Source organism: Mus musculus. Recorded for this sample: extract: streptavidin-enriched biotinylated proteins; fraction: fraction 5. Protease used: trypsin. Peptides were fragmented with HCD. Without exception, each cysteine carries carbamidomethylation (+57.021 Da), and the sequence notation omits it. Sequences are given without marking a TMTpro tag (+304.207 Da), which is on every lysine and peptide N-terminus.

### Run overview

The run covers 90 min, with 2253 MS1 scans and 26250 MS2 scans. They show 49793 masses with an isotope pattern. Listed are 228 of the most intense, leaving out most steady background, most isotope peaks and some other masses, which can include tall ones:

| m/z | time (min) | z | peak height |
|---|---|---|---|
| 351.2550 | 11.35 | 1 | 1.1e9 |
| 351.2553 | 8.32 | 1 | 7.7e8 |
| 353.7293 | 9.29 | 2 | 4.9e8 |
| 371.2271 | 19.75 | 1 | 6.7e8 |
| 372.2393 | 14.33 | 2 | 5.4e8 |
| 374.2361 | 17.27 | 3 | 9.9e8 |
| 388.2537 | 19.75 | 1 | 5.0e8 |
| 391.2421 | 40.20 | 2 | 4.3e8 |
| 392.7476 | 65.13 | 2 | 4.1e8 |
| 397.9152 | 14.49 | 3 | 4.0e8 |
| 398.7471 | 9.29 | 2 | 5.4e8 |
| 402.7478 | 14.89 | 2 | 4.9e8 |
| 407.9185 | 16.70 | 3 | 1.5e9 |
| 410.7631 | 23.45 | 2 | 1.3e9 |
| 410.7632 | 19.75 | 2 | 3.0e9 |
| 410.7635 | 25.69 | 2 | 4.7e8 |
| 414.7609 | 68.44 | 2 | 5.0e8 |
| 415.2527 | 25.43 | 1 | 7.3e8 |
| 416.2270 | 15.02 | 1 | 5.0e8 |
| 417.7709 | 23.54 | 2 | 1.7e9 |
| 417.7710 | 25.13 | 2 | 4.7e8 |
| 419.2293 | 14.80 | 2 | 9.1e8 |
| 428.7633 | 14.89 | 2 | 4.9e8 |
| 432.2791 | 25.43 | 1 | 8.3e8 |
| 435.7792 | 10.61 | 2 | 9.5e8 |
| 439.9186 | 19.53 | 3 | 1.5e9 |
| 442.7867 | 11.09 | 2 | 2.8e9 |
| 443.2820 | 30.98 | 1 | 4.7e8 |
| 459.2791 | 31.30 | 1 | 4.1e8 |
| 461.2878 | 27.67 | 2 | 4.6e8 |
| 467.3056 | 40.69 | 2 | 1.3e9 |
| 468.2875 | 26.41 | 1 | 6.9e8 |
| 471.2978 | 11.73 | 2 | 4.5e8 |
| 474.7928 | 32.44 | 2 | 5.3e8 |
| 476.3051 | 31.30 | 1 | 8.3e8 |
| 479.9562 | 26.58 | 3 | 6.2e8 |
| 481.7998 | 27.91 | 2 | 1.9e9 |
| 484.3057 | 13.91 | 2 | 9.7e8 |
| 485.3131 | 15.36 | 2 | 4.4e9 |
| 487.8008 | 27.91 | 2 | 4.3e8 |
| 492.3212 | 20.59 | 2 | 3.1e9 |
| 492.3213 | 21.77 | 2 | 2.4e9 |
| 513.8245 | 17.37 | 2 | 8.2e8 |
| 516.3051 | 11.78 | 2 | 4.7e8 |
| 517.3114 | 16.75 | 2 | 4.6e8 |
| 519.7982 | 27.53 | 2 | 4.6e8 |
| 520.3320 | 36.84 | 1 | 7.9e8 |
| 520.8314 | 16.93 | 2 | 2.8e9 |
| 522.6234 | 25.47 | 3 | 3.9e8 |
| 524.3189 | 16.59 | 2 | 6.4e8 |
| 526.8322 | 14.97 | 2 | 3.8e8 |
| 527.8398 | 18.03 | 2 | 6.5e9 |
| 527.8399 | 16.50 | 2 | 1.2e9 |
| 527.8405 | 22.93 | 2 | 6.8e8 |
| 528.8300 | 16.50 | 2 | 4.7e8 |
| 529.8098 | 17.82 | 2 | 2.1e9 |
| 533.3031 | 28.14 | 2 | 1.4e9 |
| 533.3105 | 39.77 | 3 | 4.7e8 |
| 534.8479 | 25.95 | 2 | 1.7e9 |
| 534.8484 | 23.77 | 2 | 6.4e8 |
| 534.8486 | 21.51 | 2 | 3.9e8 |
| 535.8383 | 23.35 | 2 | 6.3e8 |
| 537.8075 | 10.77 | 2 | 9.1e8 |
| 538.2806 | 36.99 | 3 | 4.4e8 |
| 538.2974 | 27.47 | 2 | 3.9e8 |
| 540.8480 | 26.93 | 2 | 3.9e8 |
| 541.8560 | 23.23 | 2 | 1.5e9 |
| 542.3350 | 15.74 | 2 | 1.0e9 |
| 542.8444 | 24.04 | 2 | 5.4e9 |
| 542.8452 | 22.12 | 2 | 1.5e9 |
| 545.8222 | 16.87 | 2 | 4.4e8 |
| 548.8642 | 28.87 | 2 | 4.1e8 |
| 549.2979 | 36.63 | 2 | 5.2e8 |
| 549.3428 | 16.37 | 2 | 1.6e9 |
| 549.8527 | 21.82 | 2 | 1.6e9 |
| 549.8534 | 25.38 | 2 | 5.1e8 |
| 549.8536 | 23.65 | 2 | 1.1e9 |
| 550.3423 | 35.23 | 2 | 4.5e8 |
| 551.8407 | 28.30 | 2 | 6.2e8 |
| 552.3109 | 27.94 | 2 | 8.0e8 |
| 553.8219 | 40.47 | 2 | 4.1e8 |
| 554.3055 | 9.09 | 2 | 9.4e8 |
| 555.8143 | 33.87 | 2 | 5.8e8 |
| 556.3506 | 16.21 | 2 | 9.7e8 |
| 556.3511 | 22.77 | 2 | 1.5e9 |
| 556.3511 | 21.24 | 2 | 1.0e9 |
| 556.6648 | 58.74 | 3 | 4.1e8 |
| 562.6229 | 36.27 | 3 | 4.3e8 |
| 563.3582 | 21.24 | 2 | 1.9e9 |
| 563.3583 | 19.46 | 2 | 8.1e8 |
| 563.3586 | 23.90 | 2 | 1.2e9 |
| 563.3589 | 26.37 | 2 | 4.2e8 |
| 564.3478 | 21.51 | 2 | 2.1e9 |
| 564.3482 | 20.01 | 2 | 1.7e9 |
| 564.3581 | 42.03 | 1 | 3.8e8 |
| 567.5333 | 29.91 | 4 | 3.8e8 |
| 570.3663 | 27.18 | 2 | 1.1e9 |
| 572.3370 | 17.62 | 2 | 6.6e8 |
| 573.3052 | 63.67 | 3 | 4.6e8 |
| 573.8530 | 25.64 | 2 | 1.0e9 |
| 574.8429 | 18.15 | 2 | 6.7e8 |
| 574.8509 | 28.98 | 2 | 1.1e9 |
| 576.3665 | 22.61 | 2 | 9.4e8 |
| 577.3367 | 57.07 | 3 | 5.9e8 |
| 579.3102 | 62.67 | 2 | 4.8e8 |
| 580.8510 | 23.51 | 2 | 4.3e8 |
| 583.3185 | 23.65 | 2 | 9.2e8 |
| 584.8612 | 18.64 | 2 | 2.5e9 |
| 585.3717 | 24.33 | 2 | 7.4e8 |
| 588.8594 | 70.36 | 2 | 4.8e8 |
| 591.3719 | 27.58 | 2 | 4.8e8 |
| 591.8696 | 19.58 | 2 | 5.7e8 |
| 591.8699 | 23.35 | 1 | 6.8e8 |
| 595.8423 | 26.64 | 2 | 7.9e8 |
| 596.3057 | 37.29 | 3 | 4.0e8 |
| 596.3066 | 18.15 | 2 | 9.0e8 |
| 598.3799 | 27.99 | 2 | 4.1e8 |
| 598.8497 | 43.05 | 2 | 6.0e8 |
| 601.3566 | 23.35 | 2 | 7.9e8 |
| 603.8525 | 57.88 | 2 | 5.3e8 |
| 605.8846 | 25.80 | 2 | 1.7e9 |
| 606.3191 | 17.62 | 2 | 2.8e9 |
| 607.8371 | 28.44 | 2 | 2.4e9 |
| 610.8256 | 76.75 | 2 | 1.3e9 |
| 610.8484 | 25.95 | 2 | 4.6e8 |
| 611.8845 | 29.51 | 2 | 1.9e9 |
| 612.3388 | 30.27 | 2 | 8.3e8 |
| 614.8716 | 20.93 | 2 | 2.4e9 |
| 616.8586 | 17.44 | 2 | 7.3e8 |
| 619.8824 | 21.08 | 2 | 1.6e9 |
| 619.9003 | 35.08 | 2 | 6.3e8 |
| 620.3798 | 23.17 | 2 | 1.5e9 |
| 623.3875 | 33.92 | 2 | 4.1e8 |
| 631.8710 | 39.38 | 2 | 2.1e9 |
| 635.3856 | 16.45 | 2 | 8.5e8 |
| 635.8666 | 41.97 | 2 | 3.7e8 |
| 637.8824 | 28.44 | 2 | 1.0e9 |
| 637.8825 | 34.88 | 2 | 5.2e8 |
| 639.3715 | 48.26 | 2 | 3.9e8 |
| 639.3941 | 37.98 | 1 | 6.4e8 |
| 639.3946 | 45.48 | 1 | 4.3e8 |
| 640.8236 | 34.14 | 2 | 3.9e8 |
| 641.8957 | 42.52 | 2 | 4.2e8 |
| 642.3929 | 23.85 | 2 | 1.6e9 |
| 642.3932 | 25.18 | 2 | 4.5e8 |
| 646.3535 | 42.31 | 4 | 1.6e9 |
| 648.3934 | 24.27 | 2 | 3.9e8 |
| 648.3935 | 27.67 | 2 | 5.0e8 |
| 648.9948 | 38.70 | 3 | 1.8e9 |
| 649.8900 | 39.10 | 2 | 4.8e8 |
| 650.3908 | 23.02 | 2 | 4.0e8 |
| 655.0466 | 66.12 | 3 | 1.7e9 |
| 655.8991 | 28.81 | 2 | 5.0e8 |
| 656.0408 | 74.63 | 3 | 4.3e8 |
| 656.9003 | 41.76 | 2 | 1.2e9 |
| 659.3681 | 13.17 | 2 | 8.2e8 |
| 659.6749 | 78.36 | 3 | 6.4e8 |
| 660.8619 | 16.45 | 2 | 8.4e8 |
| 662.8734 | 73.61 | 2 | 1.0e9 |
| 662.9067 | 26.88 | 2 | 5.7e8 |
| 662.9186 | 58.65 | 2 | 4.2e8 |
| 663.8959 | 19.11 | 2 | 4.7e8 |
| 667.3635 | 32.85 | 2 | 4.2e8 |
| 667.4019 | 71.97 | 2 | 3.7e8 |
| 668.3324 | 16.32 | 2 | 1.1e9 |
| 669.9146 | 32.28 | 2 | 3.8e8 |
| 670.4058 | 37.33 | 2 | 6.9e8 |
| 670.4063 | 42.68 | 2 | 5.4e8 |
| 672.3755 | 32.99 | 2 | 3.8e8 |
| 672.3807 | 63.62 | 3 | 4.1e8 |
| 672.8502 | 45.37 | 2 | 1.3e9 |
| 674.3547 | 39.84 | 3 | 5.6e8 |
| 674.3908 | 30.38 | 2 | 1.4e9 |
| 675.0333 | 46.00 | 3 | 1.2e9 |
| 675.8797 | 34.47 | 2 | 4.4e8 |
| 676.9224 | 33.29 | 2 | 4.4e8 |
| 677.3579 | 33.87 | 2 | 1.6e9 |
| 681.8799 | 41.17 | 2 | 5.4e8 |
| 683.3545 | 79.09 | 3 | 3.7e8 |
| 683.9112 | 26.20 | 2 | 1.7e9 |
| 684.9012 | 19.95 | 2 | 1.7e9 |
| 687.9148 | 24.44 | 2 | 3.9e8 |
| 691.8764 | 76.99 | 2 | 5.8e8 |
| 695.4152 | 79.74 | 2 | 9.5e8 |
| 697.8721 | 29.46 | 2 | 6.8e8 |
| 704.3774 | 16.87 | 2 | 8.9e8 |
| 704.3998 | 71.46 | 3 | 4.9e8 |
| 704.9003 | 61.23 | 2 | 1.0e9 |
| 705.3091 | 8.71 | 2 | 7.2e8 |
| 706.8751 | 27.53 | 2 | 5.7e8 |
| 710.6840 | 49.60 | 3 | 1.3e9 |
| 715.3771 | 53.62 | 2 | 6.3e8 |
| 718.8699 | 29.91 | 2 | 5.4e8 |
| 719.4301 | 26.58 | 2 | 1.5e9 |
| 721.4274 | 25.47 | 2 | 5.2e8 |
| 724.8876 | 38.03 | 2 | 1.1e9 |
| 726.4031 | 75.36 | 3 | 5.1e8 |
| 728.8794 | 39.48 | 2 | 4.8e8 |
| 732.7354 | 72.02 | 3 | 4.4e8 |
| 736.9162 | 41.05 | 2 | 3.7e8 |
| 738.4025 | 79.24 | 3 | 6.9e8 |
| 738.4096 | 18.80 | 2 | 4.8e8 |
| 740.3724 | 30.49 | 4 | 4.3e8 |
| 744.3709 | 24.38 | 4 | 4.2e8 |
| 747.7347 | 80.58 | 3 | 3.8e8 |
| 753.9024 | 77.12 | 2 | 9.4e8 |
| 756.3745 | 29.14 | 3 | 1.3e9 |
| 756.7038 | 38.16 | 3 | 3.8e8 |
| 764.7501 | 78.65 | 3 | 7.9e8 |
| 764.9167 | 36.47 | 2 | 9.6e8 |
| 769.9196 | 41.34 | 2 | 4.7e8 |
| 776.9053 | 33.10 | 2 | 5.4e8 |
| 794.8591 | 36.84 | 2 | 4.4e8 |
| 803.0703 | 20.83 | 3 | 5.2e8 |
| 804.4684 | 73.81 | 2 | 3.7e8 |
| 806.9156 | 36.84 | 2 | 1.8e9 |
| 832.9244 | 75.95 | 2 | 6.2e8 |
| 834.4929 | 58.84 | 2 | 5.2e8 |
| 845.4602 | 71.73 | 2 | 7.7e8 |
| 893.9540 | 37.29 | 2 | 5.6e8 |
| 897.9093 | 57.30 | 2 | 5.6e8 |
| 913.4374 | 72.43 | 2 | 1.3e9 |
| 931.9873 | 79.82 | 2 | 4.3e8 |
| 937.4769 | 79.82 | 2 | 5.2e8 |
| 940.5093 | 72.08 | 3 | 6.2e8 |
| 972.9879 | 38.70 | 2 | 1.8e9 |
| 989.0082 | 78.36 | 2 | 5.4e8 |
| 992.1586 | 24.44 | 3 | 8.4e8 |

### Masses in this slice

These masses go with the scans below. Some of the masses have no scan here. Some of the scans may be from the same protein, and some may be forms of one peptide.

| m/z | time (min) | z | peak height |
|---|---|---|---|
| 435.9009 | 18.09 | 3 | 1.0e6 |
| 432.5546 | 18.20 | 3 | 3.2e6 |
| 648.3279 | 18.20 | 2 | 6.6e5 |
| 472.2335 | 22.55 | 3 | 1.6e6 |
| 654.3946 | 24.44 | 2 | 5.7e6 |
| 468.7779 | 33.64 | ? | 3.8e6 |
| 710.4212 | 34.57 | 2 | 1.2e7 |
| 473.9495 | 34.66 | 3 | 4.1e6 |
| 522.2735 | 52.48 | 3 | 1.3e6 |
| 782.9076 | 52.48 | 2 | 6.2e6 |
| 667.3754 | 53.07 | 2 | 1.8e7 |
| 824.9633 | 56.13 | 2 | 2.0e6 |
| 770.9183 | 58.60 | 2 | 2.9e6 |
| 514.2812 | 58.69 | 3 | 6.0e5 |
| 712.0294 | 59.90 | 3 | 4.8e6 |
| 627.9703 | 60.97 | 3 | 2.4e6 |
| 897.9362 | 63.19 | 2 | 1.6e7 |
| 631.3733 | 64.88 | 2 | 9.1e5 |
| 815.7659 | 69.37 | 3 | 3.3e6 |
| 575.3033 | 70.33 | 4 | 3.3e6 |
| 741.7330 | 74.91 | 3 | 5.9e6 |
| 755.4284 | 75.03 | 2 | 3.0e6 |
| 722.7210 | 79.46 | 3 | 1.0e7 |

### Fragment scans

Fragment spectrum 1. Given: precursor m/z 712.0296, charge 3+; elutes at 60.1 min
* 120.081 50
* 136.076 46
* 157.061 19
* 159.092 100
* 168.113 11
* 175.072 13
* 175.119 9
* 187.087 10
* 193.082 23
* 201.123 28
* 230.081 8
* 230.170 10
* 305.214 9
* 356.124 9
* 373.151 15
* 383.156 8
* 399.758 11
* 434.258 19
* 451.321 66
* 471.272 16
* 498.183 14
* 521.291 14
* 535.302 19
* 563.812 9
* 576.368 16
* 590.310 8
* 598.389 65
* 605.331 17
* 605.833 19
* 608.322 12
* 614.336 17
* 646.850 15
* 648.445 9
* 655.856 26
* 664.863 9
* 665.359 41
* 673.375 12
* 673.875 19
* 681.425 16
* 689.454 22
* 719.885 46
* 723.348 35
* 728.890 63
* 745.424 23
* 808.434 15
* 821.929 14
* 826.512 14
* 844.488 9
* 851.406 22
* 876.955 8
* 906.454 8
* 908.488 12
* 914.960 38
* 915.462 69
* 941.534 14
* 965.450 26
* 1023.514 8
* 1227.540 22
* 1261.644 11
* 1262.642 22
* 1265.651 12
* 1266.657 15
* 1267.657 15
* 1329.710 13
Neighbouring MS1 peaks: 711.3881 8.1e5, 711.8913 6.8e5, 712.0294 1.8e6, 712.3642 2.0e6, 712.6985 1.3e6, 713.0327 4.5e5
Best hit: AVTLHDQGTTQWADLSS (prob. 0.99)
Source protein: Ubiquitin-like modifier-activating enzyme 1 (Uba1, Q02053)
Explained peaks:
- 159.09: W immonium
- 915.46: b14^2+ isotope
- 728.89: b11^2+
- 719.89: b11-H2O^2+
- 914.96: b14^2+
- 655.86: b10-H2O^2+
- 193.08: y2
- 689.45: b4
- 605.83: b9-H2O^2+ isotope
- 535.30: b7^2+
- 614.34: b9^2+
- 605.33: b9-H2O^2+
- 576.37: b3
- 471.27: b6^2+
- 373.15: internal-WAD
- 821.93: b12^2+
- 826.51: b5
- 941.53: b6
- 175.07: y2-H2O
- 664.86: b10^2+
- 563.81: b8^2+
- 305.21: tag ion
- 906.45: b14-NH3^2+

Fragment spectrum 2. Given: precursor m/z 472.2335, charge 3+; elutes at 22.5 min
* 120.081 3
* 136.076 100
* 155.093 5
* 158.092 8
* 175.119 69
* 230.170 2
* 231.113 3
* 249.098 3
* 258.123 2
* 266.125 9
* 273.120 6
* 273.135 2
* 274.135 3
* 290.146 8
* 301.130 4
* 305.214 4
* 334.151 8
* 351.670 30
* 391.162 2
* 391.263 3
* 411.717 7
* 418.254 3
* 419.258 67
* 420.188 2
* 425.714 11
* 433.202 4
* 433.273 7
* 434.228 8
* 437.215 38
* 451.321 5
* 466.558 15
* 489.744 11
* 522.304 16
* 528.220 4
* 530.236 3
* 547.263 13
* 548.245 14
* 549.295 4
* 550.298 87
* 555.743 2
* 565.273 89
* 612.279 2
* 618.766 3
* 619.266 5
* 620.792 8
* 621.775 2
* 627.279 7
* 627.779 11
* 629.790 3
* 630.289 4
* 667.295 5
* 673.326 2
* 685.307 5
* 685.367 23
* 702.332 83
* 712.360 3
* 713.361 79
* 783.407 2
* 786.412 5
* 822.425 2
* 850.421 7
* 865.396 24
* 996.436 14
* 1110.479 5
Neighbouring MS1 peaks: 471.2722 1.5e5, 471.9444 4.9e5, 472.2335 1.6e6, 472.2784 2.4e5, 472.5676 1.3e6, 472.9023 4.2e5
Best hit: NMYHQFDR (prob. 0.99)
Source protein: Phosphatidylinositol-3,5-bisphosphate 3-phosphatase MTMR6 (Mtmr6, Q8VE11)
Explained peaks:
- 136.08: Y immonium
- 565.27: y4
- 550.30: b2
- 702.33: y5
- 713.36: b3
- 175.12: y1
- 419.26: b1
- 437.22: y3
- 351.67: y5^2+
- 865.40: y6
- 685.37: a3
- 522.30: a2
- 466.56: precursor-NH3^3+
- 548.25: y4-NH3
- 996.44: y7
- 547.26: y4-H2O
- 425.71: b4^2+
- 489.74: b5^2+
- 266.13: internal-HQ
- 620.79: b7^2+
- 290.15: y2
- 158.09: y1-NH3
- 850.42: b4
- 273.12: y2-NH3
- 685.31: y5-NH3
- 433.20: y6^2+
- 528.22: internal-HQFD
- 301.13: internal-YH
- 305.21: tag ion
- 120.08: F immonium
- 391.26: a1
- 274.14: y4-H2O^2+
- 273.14: internal-YH-CO
- 822.43: a4
- 391.16: internal-QFD
- 612.28: b7-NH3^2+
- 420.19: y3-NH3

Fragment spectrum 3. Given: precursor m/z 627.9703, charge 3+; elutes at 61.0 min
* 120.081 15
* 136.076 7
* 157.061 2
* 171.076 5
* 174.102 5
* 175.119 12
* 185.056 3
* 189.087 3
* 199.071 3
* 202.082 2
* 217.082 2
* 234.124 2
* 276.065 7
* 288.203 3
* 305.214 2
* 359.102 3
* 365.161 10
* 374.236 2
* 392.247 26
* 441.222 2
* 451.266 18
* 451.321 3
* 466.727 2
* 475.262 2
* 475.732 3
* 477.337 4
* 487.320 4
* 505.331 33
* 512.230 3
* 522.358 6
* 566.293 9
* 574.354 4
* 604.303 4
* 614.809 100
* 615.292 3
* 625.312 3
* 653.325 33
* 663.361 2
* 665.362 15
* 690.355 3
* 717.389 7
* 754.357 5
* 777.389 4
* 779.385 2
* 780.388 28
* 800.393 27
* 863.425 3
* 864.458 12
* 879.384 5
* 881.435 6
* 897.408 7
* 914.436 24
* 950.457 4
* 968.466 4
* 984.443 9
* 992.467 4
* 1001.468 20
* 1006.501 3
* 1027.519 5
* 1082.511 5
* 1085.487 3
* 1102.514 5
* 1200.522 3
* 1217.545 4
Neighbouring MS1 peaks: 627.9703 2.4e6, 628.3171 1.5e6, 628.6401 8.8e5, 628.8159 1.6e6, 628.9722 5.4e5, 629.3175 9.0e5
Best hit: SICDTSNFSDYIR (prob. 0.99)
Source protein: Ubiquitin-like modifier-activating enzyme 1 (Uba1, Q02053)
Explained peaks:
- 505.33: b2
- 653.33: y5
- 780.39: b4
- 800.39: y6
- 392.25: b1
- 914.44: y7
- 1001.47: y8
- 451.27: y3
- 665.36: b3
- 120.08: F immonium
- 175.12: y1
- 566.29: y4
- 984.44: y8-NH3
- 136.08: Y immonium
- 897.41: y7-NH3
- 276.07: internal-CD
- 881.44: b5
- 1082.51: b7
- 1102.51: y9
- 171.08: internal-TS-H2O
- 968.47: b6
- 487.32: b2-H2O
- 477.34: a2
- 950.46: b6-H2O
- 1217.55: y10
- 189.09: internal-TS
- 863.43: b5-H2O
- 1200.52: y10-NH3
- 1085.49: y9-NH3
- 199.07: internal-DT-H2O
- 288.20: y2
- 217.08: internal-DT
- 305.21: tag ion
- 202.08: internal-SN

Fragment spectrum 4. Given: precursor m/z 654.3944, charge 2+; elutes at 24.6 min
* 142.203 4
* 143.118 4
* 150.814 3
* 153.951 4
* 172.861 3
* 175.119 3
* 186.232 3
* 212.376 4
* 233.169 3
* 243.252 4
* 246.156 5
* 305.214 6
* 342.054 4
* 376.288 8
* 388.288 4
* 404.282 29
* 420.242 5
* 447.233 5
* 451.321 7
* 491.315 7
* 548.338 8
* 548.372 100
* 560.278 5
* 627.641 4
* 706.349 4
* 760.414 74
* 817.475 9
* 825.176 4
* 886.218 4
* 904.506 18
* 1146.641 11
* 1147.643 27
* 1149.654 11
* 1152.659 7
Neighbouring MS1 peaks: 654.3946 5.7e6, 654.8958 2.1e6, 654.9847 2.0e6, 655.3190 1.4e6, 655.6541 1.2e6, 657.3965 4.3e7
Best hit: VSGPDPK (prob. 0.95)
Source protein: Ubiquitin-like modifier-activating enzyme 1 (Uba1, Q02053)
Explained peaks:
- 548.37: y2
- 760.41: b5
- 404.28: b1
- 904.51: y6
- 817.48: y5
- 548.34: b3
- 376.29: a1
- 451.32: y1
- 491.32: b2
- 305.21: tag ion

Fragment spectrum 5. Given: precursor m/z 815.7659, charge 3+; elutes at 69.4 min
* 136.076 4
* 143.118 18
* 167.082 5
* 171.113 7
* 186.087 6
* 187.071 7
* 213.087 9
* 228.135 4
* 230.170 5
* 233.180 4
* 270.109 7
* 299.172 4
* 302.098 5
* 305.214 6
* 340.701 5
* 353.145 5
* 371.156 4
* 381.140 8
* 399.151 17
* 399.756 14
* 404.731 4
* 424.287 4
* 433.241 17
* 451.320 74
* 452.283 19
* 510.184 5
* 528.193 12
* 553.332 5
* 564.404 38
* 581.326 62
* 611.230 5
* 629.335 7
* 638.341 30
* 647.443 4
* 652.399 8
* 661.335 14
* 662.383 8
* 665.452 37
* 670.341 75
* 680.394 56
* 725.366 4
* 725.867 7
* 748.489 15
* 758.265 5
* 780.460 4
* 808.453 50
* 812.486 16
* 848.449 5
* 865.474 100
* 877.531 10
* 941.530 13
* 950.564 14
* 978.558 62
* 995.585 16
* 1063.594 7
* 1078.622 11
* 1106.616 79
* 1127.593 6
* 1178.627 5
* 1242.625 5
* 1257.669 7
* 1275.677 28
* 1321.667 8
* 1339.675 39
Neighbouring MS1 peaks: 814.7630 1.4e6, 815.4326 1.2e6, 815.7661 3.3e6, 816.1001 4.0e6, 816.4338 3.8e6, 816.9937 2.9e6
Best hit: FEVQGLQPN(deam)GEEM(ox)TLK (prob. 0.99)
Source protein: Ubiquitin-like modifier-activating enzyme 1 (Uba1, Q02053)
Explained peaks:
- 865.47: b5
- 1106.62: b7
- 670.34: y9^2+
- 451.32: y1
- 978.56: b6
- 581.33: b2
- 680.39: b3
- 808.45: b4
- 1339.68: y9
- 564.40: y2
- 665.45: y3
- 638.34: y9-CH4SO^2+
- 1275.68: y9-CH4SO
- 452.28: b1
- 143.12: internal-GL-CO
- 399.15: internal-PN(deam)GE
- 812.49: y4
- 748.49: y4-CH4SO
- 950.56: a6
- 661.34: y9-H2O^2+
- 941.53: y5
- 528.19: internal-PN(deam)GEE
- 1078.62: a7
- 877.53: y5-CH4SO
- 213.09: internal-PN(deam)
- 1321.67: y9-H2O
- 662.38: b3-H2O
- 652.40: a3
- 270.11: internal-PN(deam)G
- 171.11: internal-GL
- 725.87: y10-H2O^2+ isotope
- 1063.59: y7-CH4SO
- 187.07: internal-GE
- 1127.59: y7
- 305.21: tag ion
- 186.09: internal-QG
- 848.45: b5-NH3
- 1242.63: y8
- 1178.63: y8-CH4SO
- 302.10: internal-N(deam)GE
- 553.33: a2
- 299.17: internal-QGL
- 228.14: internal-VQ
- 725.37: y10-H2O^2+
- 780.46: a4
- 647.44: y3-H2O
- 424.29: a1

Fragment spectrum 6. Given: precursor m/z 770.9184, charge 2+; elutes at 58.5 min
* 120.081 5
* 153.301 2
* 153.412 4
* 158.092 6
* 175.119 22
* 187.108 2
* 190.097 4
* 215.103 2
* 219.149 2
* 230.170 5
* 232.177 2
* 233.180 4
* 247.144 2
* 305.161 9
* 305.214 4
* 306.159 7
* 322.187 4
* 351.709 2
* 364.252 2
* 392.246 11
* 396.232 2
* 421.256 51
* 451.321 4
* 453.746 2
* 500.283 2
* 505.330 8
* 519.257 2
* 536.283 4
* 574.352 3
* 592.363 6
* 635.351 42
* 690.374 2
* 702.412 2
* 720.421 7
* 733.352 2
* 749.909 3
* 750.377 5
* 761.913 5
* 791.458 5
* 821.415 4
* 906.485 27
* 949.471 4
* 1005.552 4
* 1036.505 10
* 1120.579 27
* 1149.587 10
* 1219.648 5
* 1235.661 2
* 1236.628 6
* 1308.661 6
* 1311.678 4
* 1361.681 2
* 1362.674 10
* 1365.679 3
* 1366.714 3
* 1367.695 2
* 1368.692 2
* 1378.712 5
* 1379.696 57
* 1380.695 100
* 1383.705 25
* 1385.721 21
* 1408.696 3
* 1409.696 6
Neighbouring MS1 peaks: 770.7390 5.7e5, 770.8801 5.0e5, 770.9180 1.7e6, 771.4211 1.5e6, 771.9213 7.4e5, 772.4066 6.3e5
Best hit: SLSQADVDVFR (prob. 0.99)
Source protein: Cysteine--tRNA ligase, cytoplasmic (Cars1, Q9ER72)
Explained peaks:
- 421.26: y3
- 635.35: y5
- 906.49: b6
- 1120.58: b8
- 175.12: y1
- 392.25: b1
- 1036.51: y9
- 1149.59: y10
- 305.16: y2-NH3
- 505.33: b2
- 720.42: b4
- 592.36: b3
- 158.09: y1-NH3
- 120.08: F immonium
- 761.91: precursor-H2O^2+
- 791.46: b5
- 750.38: y6
- 1219.65: b9
- 305.21: tag ion
- 536.28: y4
- 1005.55: b7
- 821.42: y7
- 949.47: y8
- 322.19: y2
- 1366.71: b10
- 574.35: b3-H2O
- 187.11: internal-DV-CO
- 219.15: internal-VF-CO
- 215.10: internal-DV
- 702.41: b4-H2O
- 364.25: a1
- 247.14: internal-VF
- 519.26: y4-NH3
- 733.35: y6-NH3

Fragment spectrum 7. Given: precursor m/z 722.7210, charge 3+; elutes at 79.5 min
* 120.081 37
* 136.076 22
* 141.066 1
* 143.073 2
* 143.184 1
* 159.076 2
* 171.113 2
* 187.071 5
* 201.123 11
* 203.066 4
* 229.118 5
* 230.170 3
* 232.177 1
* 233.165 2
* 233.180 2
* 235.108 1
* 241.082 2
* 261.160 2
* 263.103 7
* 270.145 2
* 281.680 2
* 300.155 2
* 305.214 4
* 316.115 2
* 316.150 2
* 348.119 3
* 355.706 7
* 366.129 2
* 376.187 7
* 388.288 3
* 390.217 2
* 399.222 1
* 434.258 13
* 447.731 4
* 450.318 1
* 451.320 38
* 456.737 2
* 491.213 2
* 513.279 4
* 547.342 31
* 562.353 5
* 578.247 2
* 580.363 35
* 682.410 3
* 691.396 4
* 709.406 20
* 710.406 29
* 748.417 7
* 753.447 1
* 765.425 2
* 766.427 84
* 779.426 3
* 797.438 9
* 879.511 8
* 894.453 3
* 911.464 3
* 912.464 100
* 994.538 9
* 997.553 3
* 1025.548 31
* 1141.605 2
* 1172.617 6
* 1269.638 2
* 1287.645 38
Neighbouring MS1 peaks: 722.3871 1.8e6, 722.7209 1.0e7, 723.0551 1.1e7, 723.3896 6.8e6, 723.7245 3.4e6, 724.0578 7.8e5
Best hit: ELYSDLFDIGEEK (prob. 0.99)
Source protein: cAMP and cAMP-inhibited cGMP 3',5'-cyclic phosphodiesterase 10A (Pde10a, Q8CA95)
Explained peaks:
- 912.46: b5
- 766.43: y4
- 451.32: y1
- 1287.65: b8
- 120.08: F immonium
- 580.36: y2
- 1025.55: b6
- 547.34: b2
- 710.41: b3
- 136.08: Y immonium
- 709.41: y3
- 434.26: b1
- 201.12: internal-DL-CO
- 994.54: y6
- 797.44: b4
- 879.51: y5
- 748.42: y4-H2O
- 263.10: internal-FD
- 376.19: internal-DLF
- 1172.62: b7
- 562.35: y2-H2O
- 229.12: internal-DL
- 187.07: internal-GE
- 691.40: y3-H2O
- 305.21: tag ion
- 203.07: internal-SD
- 894.45: b5-H2O
- 779.43: b4-H2O
- 682.41: a3
- 348.12: internal-YSD-H2O
- 997.55: a6
- 316.15: internal-SDL
- 1141.61: y7
- 171.11: internal-IG
- 233.17: internal-LF-CO
- 159.08: internal-GE-CO
- 366.13: internal-YSD
- 491.21: internal-DLFD
- 316.12: internal-GEE
- 261.16: internal-LF
- 1269.64: b8-H2O
- 281.68: y2-H2O^2+
- 300.16: internal-IGE
- 235.11: internal-FD-CO

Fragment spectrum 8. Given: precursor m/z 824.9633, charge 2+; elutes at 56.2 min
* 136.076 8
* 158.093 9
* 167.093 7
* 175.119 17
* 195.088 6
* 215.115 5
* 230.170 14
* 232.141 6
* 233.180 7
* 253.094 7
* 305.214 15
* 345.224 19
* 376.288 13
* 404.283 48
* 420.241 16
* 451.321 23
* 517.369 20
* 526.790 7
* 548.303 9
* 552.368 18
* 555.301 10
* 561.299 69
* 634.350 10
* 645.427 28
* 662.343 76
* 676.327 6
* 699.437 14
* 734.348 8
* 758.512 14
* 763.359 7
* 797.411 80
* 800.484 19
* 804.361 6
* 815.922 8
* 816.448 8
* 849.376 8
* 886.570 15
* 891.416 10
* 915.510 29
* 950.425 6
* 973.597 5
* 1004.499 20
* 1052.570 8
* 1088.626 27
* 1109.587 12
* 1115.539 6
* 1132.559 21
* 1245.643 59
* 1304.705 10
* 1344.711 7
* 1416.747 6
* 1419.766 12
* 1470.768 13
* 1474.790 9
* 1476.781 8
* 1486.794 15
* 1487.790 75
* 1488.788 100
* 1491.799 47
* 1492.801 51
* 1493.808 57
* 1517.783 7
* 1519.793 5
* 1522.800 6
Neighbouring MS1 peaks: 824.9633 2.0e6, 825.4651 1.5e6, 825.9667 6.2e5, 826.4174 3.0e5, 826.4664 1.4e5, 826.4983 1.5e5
Best hit: VLQLQSDSELGR (prob. 0.99)
Source protein: Cytoplasmic dynein 1 intermediate chain 1 (Dync1i1, O88485)
Explained peaks:
- 561.30: y5
- 1245.64: y11
- 404.28: b1
- 645.43: b3
- 1088.63: b7
- 1132.56: y10
- 517.37: b2
- 1004.50: y9
- 345.22: y3
- 175.12: y1
- 305.21: tag ion
- 886.57: b5
- 758.51: b4
- 376.29: a1
- 1304.71: b9
- 891.42: y8
- 158.09: y1-NH3
- 816.45: precursor-NH3^2+
- 763.36: y7
- 1115.54: y10-NH3
- 676.33: y6
- 232.14: y2
- 215.12: y2-NH3
- 973.60: b6

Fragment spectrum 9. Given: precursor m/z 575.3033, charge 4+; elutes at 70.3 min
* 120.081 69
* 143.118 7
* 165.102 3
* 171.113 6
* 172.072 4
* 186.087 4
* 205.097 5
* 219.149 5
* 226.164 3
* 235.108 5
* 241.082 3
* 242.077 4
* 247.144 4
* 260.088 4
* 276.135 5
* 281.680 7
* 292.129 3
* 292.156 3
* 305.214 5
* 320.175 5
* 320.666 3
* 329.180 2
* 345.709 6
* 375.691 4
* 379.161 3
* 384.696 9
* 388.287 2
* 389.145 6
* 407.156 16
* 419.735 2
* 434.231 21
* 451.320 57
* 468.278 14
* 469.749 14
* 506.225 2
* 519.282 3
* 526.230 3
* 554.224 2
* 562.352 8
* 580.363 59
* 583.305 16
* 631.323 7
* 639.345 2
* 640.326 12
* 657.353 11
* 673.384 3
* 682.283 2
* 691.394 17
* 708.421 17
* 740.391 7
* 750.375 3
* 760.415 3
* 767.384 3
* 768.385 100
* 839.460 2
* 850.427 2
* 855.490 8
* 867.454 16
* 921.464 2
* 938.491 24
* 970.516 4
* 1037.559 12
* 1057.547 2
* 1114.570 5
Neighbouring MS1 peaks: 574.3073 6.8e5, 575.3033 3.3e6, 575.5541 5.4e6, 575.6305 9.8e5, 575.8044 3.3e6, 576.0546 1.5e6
Best hit: YDGQVAVFGSDFQEK (prob. 0.99)
Source protein: Ubiquitin-like modifier-activating enzyme 1 (Uba1, Q02053)
Explained peaks:
- 768.39: b4
- 120.08: F immonium
- 580.36: y2
- 451.32: y1
- 938.49: b6
- 708.42: y3
- 691.39: y3-NH3
- 407.16: internal-FGSD
- 583.31: b2
- 867.45: b5
- 468.28: b1
- 1037.56: b7
- 640.33: b3
- 562.35: y2-H2O
- 855.49: y4
- 740.39: a4
- 143.12: internal-VA-CO
- 631.32: y8^2+
- 281.68: y2-H2O^2+
- 345.71: y3-H2O^2+
- 171.11: internal-VA
- 305.21: tag ion
- 205.10: internal-FG
- 219.15: internal-VF-CO
- 276.14: internal-FQ
- 1114.57: y7
- 970.52: y5
- 186.09: internal-GQ
- 247.14: internal-VF
- 260.09: internal-GSD
- 242.08: internal-GSD-H2O
- 750.38: b4-H2O
- 292.13: internal-FGS
- 226.16: y1^2+
- 839.46: a5
- 921.46: b6-NH3
- 1057.55: y6
- 419.74: y4-NH3^2+
- 850.43: b5-NH3

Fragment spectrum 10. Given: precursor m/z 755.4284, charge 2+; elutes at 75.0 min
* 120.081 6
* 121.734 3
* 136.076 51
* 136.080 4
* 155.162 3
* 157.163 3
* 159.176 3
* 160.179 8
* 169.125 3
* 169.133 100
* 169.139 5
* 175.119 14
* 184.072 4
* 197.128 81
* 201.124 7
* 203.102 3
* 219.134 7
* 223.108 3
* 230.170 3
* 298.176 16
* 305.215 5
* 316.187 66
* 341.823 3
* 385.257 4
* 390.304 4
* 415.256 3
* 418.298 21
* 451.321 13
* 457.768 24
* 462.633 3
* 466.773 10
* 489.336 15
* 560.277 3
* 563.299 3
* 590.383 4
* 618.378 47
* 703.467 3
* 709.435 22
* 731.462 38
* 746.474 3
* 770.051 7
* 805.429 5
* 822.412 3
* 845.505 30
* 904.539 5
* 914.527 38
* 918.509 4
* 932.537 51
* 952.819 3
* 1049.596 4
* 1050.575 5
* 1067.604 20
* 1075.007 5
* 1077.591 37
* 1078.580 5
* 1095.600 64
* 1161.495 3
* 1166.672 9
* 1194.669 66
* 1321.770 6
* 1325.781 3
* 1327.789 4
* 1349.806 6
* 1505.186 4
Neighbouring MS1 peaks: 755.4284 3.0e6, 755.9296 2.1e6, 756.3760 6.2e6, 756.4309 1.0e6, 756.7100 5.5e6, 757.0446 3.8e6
Best hit: LAELNSYVPVT (prob. 0.99)
Source protein: Ubiquitin-like modifier-activating enzyme 1 (Uba1, Q02053)
Explained peaks:
- 169.13: internal-VP-CO
- 197.13: internal-VP
- 1194.67: b8
- 316.19: y3
- 1095.60: b7
- 136.08: Y immonium
- 932.54: b6
- 618.38: b3
- 731.46: b4
- 914.53: b6-H2O
- 1077.59: b7-H2O
- 845.51: b5
- 418.30: b1
- 1067.60: a7
- 298.18: y3-H2O
- 489.34: b2
- 1166.67: a8
- 219.13: y2
- 201.12: y2-H2O
- 305.22: tag ion
- 904.54: a6
- 1078.58: b7-NH3
- 390.30: a1
- 590.38: a3
- 703.47: a4
- 415.26: y4

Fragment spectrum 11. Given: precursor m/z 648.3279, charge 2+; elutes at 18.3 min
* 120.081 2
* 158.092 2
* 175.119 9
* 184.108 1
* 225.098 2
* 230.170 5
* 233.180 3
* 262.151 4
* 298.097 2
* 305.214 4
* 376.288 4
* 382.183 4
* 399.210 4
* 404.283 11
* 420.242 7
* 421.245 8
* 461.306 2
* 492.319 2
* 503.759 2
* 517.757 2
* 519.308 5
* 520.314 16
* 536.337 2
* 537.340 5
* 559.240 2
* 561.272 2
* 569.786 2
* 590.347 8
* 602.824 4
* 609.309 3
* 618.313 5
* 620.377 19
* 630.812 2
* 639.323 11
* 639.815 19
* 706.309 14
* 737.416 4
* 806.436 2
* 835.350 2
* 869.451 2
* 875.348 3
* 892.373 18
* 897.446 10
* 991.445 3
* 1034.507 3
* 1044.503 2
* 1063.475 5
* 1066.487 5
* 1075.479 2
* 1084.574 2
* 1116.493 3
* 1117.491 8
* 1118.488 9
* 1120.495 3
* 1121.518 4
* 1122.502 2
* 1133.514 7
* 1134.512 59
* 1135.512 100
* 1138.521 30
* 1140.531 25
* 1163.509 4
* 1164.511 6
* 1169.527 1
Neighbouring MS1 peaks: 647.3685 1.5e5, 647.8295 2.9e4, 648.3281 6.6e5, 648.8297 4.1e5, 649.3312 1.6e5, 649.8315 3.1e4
Best hit: VGEFCHSR (prob. 0.99)
Source protein: Ubiquitin-like modifier-activating enzyme 1 (Uba1, Q02053)
Explained peaks:
- 639.82: precursor-NH3^2+
- 892.37: y7
- 706.31: y5
- 404.28: b1
- 639.32: precursor-H2O^2+
- 897.45: b5
- 175.12: y1
- 590.35: b3
- 737.42: b4
- 376.29: a1
- 382.18: y3-NH3
- 305.21: tag ion
- 399.21: y3
- 262.15: y2
- 1034.51: b6
- 875.35: y7-NH3
- 869.45: a5
- 120.08: F immonium
- 835.35: y6
- 561.27: b7^2+
- 461.31: b2
- 517.76: b6^2+
- 158.09: y1-NH3
- 559.24: y4

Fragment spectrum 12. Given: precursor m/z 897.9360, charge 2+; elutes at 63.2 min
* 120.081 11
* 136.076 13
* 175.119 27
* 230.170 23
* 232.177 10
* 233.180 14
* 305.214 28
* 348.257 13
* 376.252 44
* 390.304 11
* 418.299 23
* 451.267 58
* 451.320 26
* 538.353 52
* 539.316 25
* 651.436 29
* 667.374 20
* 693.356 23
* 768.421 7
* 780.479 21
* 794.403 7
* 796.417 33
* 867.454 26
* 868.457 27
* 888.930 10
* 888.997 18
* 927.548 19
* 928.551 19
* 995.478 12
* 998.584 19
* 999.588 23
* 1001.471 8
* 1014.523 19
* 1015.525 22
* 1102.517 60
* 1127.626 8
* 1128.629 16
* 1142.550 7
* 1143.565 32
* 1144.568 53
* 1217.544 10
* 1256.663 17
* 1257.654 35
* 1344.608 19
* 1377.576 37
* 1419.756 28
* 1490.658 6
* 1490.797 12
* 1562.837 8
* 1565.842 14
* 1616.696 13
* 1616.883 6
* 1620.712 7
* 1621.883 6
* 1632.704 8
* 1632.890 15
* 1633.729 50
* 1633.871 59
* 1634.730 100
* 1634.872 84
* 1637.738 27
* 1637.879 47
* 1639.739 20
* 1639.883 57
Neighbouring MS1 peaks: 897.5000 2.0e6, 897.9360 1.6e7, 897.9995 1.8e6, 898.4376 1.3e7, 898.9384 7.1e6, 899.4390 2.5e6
Compared with scan 3, the neutral mass is about 87.03 Da lighter. Shared peaks include scan 3's y1, y3, y8, y9 and y10. Shifted by that mass: that scan's b2 to 418.30 (b1 here), b4 to 693.36 (b3 here), b5 to 794.40 (b4 here), b7 to 995.48 (b6 here).
Best hit: ICDTSNFSDYIR (prob. 0.99)
Source protein: Ubiquitin-like modifier-activating enzyme 1 (Uba1, Q02053)
Explained peaks:
- 1102.52: y9
- 451.27: y3
- 1377.58: y11
- 305.21: tag ion
- 175.12: y1
- 418.30: b1
- 693.36: b3
- 1344.61: b9
- 136.08: Y immonium
- 995.48: b6
- 120.08: F immonium
- 390.30: a1
- 1217.54: y10
- 888.93: precursor-H2O^2+
- 1001.47: y8
- 1142.55: b7
- 794.40: b4

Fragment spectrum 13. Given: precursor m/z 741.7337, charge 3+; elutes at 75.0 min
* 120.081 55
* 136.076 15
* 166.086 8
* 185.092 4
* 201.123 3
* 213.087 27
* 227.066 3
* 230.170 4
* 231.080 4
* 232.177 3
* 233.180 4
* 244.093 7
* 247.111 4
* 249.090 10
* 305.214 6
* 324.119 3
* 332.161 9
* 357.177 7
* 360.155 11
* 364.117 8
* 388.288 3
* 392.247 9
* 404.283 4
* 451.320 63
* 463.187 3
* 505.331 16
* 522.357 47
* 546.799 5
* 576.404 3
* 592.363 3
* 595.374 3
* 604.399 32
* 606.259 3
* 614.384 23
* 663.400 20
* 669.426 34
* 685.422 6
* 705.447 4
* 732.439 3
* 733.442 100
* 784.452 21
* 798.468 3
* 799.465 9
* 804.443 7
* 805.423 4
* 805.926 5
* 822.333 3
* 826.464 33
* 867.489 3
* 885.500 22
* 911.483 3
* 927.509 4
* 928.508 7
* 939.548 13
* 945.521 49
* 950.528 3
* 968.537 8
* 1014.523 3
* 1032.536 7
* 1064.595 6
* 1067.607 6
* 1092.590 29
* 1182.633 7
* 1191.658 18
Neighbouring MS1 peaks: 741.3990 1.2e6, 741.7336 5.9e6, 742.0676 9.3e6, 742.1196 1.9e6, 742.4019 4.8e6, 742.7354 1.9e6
Best hit: SLVEPDFVM(ox)TDFAK (prob. 0.99)
Source protein: Ubiquitin-like modifier-activating enzyme 1 (Uba1, Q02053)
Explained peaks:
- 733.44: b4
- 451.32: y1
- 120.08: F immonium
- 945.52: b6
- 522.36: y2
- 669.43: y3
- 604.40: b3
- 1092.59: b7
- 213.09: internal-PD
- 885.50: y5
- 784.45: y4
- 1191.66: b8
- 505.33: b2
- 360.16: internal-PDF
- 249.09: internal-M(ox)T
- 392.25: b1
- 968.54: y6-CH4SO
- 364.12: internal-M(ox)TD
- 1032.54: y6
- 305.21: tag ion
- 1067.61: y7-CH4SO
- 1064.60: a7
- 185.09: internal-PD-CO
- 247.11: internal-VM(ox)
- 705.45: a4
- 231.08: internal-M(ox)T-H2O
- 927.51: b6-H2O
- 576.40: a3
- 606.26: internal-PDFVM(ox)
- 867.49: y5-H2O
- 1014.52: y6-H2O
- 463.19: internal-VM(ox)TD

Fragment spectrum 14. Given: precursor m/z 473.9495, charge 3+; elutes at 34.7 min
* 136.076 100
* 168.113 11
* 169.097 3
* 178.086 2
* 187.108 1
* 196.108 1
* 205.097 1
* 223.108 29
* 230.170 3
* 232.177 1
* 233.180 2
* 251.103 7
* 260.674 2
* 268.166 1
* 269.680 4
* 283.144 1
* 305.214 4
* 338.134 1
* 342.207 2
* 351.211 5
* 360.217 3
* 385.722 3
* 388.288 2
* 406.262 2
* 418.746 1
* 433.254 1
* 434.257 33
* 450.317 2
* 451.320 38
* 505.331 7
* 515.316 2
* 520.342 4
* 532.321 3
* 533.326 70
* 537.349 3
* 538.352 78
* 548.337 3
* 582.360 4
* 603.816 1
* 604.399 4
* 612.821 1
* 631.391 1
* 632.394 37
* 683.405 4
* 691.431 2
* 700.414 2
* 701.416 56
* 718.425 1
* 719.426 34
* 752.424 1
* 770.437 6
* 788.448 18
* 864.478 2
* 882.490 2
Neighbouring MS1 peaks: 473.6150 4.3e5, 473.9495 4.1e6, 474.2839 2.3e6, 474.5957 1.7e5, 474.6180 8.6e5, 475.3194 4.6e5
Best hit: EVVSYSK (prob. 0.99)
Source protein: Cytoplasmic dynein 1 intermediate chain 1 (Dync1i1, O88485) (or a close relative)
Explained peaks:
- 136.08: Y immonium
- 538.35: y2
- 533.33: b2
- 701.42: y3
- 451.32: y1
- 632.39: b3
- 719.43: b4
- 434.26: b1
- 223.11: internal-SY-CO
- 788.45: y4
- 251.10: internal-SY
- 505.33: a2
- 770.44: y4-H2O
- 351.21: y3^2+
- 305.21: tag ion
- 269.68: y2^2+
- 520.34: y2-H2O
- 604.40: a3
- 683.41: y3-H2O
- 385.72: y4-H2O^2+
- 169.10: internal-VS-H2O
- 260.67: y2-H2O^2+
- 882.49: b5
- 515.32: b2-H2O
- 406.26: a1
- 691.43: a4
- 342.21: y3-H2O^2+
- 864.48: b5-H2O
- 187.11: internal-VS
- 338.13: internal-SYS

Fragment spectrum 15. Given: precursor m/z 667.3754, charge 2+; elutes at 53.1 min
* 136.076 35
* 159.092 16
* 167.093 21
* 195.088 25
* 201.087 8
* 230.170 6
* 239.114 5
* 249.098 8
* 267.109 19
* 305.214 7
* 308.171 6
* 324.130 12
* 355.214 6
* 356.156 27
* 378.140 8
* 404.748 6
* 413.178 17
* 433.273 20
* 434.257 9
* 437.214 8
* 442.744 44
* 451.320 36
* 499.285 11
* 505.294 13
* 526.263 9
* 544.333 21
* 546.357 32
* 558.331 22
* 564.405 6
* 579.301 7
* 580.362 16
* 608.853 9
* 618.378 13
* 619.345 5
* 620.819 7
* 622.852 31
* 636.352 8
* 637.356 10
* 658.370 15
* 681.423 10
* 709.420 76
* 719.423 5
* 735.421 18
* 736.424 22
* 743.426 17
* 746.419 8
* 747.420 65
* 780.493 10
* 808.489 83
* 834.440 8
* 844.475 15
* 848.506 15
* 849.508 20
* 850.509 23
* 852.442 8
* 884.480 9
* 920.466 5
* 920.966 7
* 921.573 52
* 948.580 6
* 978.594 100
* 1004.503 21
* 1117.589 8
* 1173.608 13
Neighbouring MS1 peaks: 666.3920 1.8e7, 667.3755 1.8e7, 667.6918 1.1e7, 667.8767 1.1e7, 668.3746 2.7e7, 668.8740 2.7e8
Best hit: QLYVLGHEA (prob. 0.99)
Source protein: Ubiquitin-like modifier-activating enzyme 1 (Uba1, Q02053) (or a close relative)
Explained peaks:
- 978.59: b6
- 808.49: b4
- 709.42: b3
- 921.57: b5
- 136.08: Y immonium
- 546.36: b2
- 622.85: b8^2+
- 356.16: y3
- 195.09: internal-GH
- 558.33: b7^2+
- 167.09: internal-GH-CO
- 433.27: b1
- 267.11: internal-HE
- 413.18: y4
- 658.37: precursor-H2O^2+
- 324.13: internal-GHE
- 681.42: a3
- 780.49: a4
- 526.26: y5
- 201.09: y2-H2O
- 249.10: internal-HE-H2O
- 437.21: internal-LGHE
- 305.21: tag ion
- 308.17: internal-LGH
- 239.11: internal-HE-CO

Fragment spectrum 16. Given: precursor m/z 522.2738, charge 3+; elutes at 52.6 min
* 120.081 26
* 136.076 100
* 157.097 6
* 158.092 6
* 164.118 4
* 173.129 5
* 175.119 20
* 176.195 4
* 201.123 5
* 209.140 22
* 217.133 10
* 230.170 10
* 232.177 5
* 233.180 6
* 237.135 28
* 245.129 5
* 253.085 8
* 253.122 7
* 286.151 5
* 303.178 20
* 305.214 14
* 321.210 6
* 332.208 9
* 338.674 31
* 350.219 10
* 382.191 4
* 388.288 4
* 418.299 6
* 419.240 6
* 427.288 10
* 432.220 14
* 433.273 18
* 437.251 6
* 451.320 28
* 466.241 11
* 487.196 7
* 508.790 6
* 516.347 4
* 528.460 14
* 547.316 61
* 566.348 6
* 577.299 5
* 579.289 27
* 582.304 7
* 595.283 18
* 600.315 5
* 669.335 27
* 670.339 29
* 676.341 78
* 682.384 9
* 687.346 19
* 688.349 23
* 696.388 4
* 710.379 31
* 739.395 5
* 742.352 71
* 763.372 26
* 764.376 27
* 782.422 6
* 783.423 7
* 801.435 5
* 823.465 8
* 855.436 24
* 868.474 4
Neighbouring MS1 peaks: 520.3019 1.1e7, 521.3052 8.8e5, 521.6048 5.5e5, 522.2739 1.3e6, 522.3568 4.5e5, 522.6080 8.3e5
Best hit: QNYLFEQYR (prob. 0.95); or QNYLFEYQR (prob. 0.05)
The peaks leave doubt about the order of one residue pair.
Source protein: Cysteine--tRNA ligase, cytoplasmic (Cars1, Q9ER72)
Explained peaks, taking the likeliest candidate:
- 136.08: Y immonium
- 742.35: y5
- 547.32: b2
- 710.38: b3
- 120.08: F immonium
- 855.44: y6
- 175.12: y1
- 433.27: b1
- 595.28: y4
- 305.21: tag ion
- 466.24: y3
- 682.38: a3
- 823.47: b4
- 158.09: y1-NH3

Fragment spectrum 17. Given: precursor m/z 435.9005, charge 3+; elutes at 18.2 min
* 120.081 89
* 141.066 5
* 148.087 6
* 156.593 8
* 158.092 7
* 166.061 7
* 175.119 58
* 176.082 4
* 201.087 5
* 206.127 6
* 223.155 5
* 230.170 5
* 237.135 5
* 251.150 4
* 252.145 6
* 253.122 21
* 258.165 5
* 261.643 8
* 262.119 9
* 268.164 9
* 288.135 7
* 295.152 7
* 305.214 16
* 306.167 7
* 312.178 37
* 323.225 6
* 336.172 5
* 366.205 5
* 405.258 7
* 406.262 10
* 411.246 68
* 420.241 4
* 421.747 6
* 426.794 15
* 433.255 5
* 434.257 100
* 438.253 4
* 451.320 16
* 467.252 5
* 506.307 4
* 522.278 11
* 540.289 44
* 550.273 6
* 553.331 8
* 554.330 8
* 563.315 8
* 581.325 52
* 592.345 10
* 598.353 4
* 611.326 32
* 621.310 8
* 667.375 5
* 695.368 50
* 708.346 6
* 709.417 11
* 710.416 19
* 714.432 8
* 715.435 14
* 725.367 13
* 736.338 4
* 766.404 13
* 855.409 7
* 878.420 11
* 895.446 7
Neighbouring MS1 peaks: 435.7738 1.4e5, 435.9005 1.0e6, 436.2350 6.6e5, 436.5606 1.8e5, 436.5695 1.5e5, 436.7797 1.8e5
Best hit: EFNAEVHR (prob. 0.99)
Source protein: Large ribosomal subunit protein uL18 (Rpl5, P47962)
Explained peaks:
- 434.26: b1
- 120.08: F immonium
- 411.25: y3
- 175.12: y1
- 581.33: b2
- 695.37: b3
- 540.29: y4
- 312.18: y2
- 611.33: y5
- 305.21: tag ion
- 766.40: b4
- 725.37: y6
- 878.42: b5-NH3
- 522.28: y4-H2O
- 406.26: a1
- 262.12: internal-FN
- 261.64: y4-H2O^2+
- 156.59: y2^2+
- 553.33: a2
- 563.32: b2-H2O
- 158.09: y1-NH3
- 295.15: y2-NH3
- 895.45: b5
- 855.41: y7-NH3
- 306.17: y5^2+
- 206.13: y3^2+
- 708.35: y6-NH3
- 667.38: a3
- 237.14: internal-VH
- 201.09: internal-AE

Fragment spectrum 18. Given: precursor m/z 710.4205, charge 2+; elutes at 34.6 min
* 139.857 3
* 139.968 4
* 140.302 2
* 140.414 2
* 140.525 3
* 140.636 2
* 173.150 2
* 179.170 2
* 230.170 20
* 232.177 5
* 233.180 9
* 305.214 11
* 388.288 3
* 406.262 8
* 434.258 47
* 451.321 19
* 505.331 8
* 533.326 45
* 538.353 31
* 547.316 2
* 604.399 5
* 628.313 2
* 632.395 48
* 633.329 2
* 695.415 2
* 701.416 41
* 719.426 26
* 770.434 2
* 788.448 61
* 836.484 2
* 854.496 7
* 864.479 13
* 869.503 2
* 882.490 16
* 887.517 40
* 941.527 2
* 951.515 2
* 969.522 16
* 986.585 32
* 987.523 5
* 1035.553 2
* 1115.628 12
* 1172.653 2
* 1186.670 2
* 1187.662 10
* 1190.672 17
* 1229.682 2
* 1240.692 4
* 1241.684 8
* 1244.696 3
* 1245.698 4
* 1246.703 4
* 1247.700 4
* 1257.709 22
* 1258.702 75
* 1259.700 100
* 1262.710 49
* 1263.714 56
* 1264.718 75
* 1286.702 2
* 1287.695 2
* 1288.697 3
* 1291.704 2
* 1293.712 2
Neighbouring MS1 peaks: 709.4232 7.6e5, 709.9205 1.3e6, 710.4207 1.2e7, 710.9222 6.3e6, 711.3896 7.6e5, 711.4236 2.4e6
The same neutral mass as scan 14, at another charge and at about the same time. Recurring here: that scan's b2, b3, b4, b5, y1, y2, y3 and y4.
Best hit: EVVSYSK (prob. 0.99)
Source protein: Cytoplasmic dynein 1 intermediate chain 1 (Dync1i1, O88485) (or a close relative)
Explained peaks:
- 788.45: y4
- 632.40: b3
- 434.26: b1
- 533.33: b2
- 701.42: y3
- 887.52: y5
- 986.59: y6
- 538.35: y2
- 719.43: b4
- 451.32: y1
- 969.52: b6
- 882.49: b5
- 864.48: b5-H2O
- 305.21: tag ion
- 406.26: a1
- 505.33: a2
- 854.50: a5
- 604.40: a3
- 770.43: y4-H2O
- 951.52: b6-H2O
- 869.50: y5-H2O
- 941.53: a6

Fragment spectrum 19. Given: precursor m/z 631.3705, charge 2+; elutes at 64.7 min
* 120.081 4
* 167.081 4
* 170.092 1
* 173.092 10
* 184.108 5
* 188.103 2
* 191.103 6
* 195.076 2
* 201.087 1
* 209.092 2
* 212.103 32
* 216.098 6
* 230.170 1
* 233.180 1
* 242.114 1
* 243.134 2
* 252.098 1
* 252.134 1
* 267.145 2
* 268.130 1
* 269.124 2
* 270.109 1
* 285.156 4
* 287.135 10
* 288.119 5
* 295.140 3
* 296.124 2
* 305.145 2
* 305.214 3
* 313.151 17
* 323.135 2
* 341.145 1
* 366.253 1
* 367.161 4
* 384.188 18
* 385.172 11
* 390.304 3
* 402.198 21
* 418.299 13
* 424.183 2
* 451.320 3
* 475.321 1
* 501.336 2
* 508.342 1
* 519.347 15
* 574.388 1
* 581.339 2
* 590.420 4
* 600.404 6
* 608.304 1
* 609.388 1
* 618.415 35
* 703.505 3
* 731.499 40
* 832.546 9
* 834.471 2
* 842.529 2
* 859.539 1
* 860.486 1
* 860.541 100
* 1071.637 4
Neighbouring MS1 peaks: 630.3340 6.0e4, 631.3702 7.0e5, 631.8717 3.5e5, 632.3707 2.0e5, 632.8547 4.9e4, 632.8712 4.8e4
Best hit: LTVLEPNTA (prob. 0.99)
Source protein: Phosphatidylinositol-3,5-bisphosphate 3-phosphatase MTMR6 (Mtmr6, Q8VE11)
Explained peaks:
- 860.54: b5
- 731.50: b4
- 618.42: b3
- 212.10: internal-PN
- 402.20: y4
- 384.19: y4-H2O
- 313.15: internal-PNT
- 519.35: b2
- 418.30: b1
- 385.17: y4-NH3
- 173.09: y2-H2O
- 287.14: y3-H2O
- 832.55: a5
- 191.10: y2
- 216.10: internal-NT
- 600.40: b3-H2O
- 288.12: y3-NH3
- 184.11: internal-PN-CO
- 590.42: a3
- 1071.64: b7
- 703.51: a4
- 295.14: internal-PNT-H2O
- 390.30: a1
- 305.21: tag ion
- 501.34: b2-H2O
- 305.15: y3
- 243.13: internal-LE
- 188.10: internal-NT-CO
- 323.14: internal-EPN-H2O
- 842.53: b5-H2O
- 341.15: internal-EPN

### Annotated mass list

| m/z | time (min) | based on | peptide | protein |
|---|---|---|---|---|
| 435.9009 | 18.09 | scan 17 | EFNAEVHR | Rpl5 |
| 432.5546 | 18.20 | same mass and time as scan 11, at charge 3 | VGEFCHSR | Uba1 |
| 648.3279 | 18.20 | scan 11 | VGEFCHSR | Uba1 |
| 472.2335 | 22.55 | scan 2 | NMYHQFDR | Mtmr6 |
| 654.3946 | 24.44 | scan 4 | VSGPDPK | Uba1 |
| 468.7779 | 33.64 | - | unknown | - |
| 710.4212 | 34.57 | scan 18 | EVVSYSK | Dync1i1 (or a close relative) |
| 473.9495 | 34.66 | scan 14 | EVVSYSK | Dync1i1 (or a close relative) |
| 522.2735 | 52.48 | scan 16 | QNYLFEQYR | Cars1 |
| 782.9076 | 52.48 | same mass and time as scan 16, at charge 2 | QNYLFEQYR | Cars1 |
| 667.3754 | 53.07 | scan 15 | QLYVLGHEA | Uba1 (or a close relative) |
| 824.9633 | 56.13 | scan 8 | VLQLQSDSELGR | Dync1i1 |
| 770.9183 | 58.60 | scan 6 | SLSQADVDVFR | Cars1 |
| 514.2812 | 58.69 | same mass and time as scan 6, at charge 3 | SLSQADVDVFR | Cars1 |
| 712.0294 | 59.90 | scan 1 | AVTLHDQGTTQWADLSS | Uba1 |
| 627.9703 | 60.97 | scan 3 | SICDTSNFSDYIR | Uba1 |
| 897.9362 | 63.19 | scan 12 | ICDTSNFSDYIR | Uba1 |
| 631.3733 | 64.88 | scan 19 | LTVLEPNTA | Mtmr6 |
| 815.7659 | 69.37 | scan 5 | FEVQGLQPN(deam)GEEM(ox)TLK | Uba1 |
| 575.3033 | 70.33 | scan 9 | YDGQVAVFGSDFQEK | Uba1 |
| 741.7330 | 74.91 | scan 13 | SLVEPDFVM(ox)TDFAK | Uba1 |
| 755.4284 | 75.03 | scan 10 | LAELNSYVPVT | Uba1 |
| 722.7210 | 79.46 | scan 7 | ELYSDLFDIGEEK | Pde10a |

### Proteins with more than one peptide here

- Scans 1, 3, 4, 5, 9, 10, 11, 12, 13 and 15: 10 peptides of Ubiquitin-like modifier-activating enzyme 1 (Uba1, Q02053). These scans cover residues 12-18, 58-66, 98-114, 135-145, 175-182, 276-288, 309-322, 451-465 and 958-973 of its 1058 residues. 1 of the peptides could also come from a close relative.
- Scans 2 and 19: 2 peptides of Phosphatidylinositol-3,5-bisphosphate 3-phosphatase MTMR6 (Mtmr6, Q8VE11). These scans cover residues 480-488 and 497-504 of its 617 residues.
- Scans 6 and 16: 2 peptides of Cysteine--tRNA ligase, cytoplasmic (Cars1, Q9ER72). These scans cover residues 42-52 and 191-199 of its 831 residues.
- Scans 8, 14 and 18: 2 peptides of Cytoplasmic dynein 1 intermediate chain 1 (Dync1i1, O88485). These scans cover residues 115-126 and 145-151 of its 628 residues. 1 of the peptides could also come from a close relative.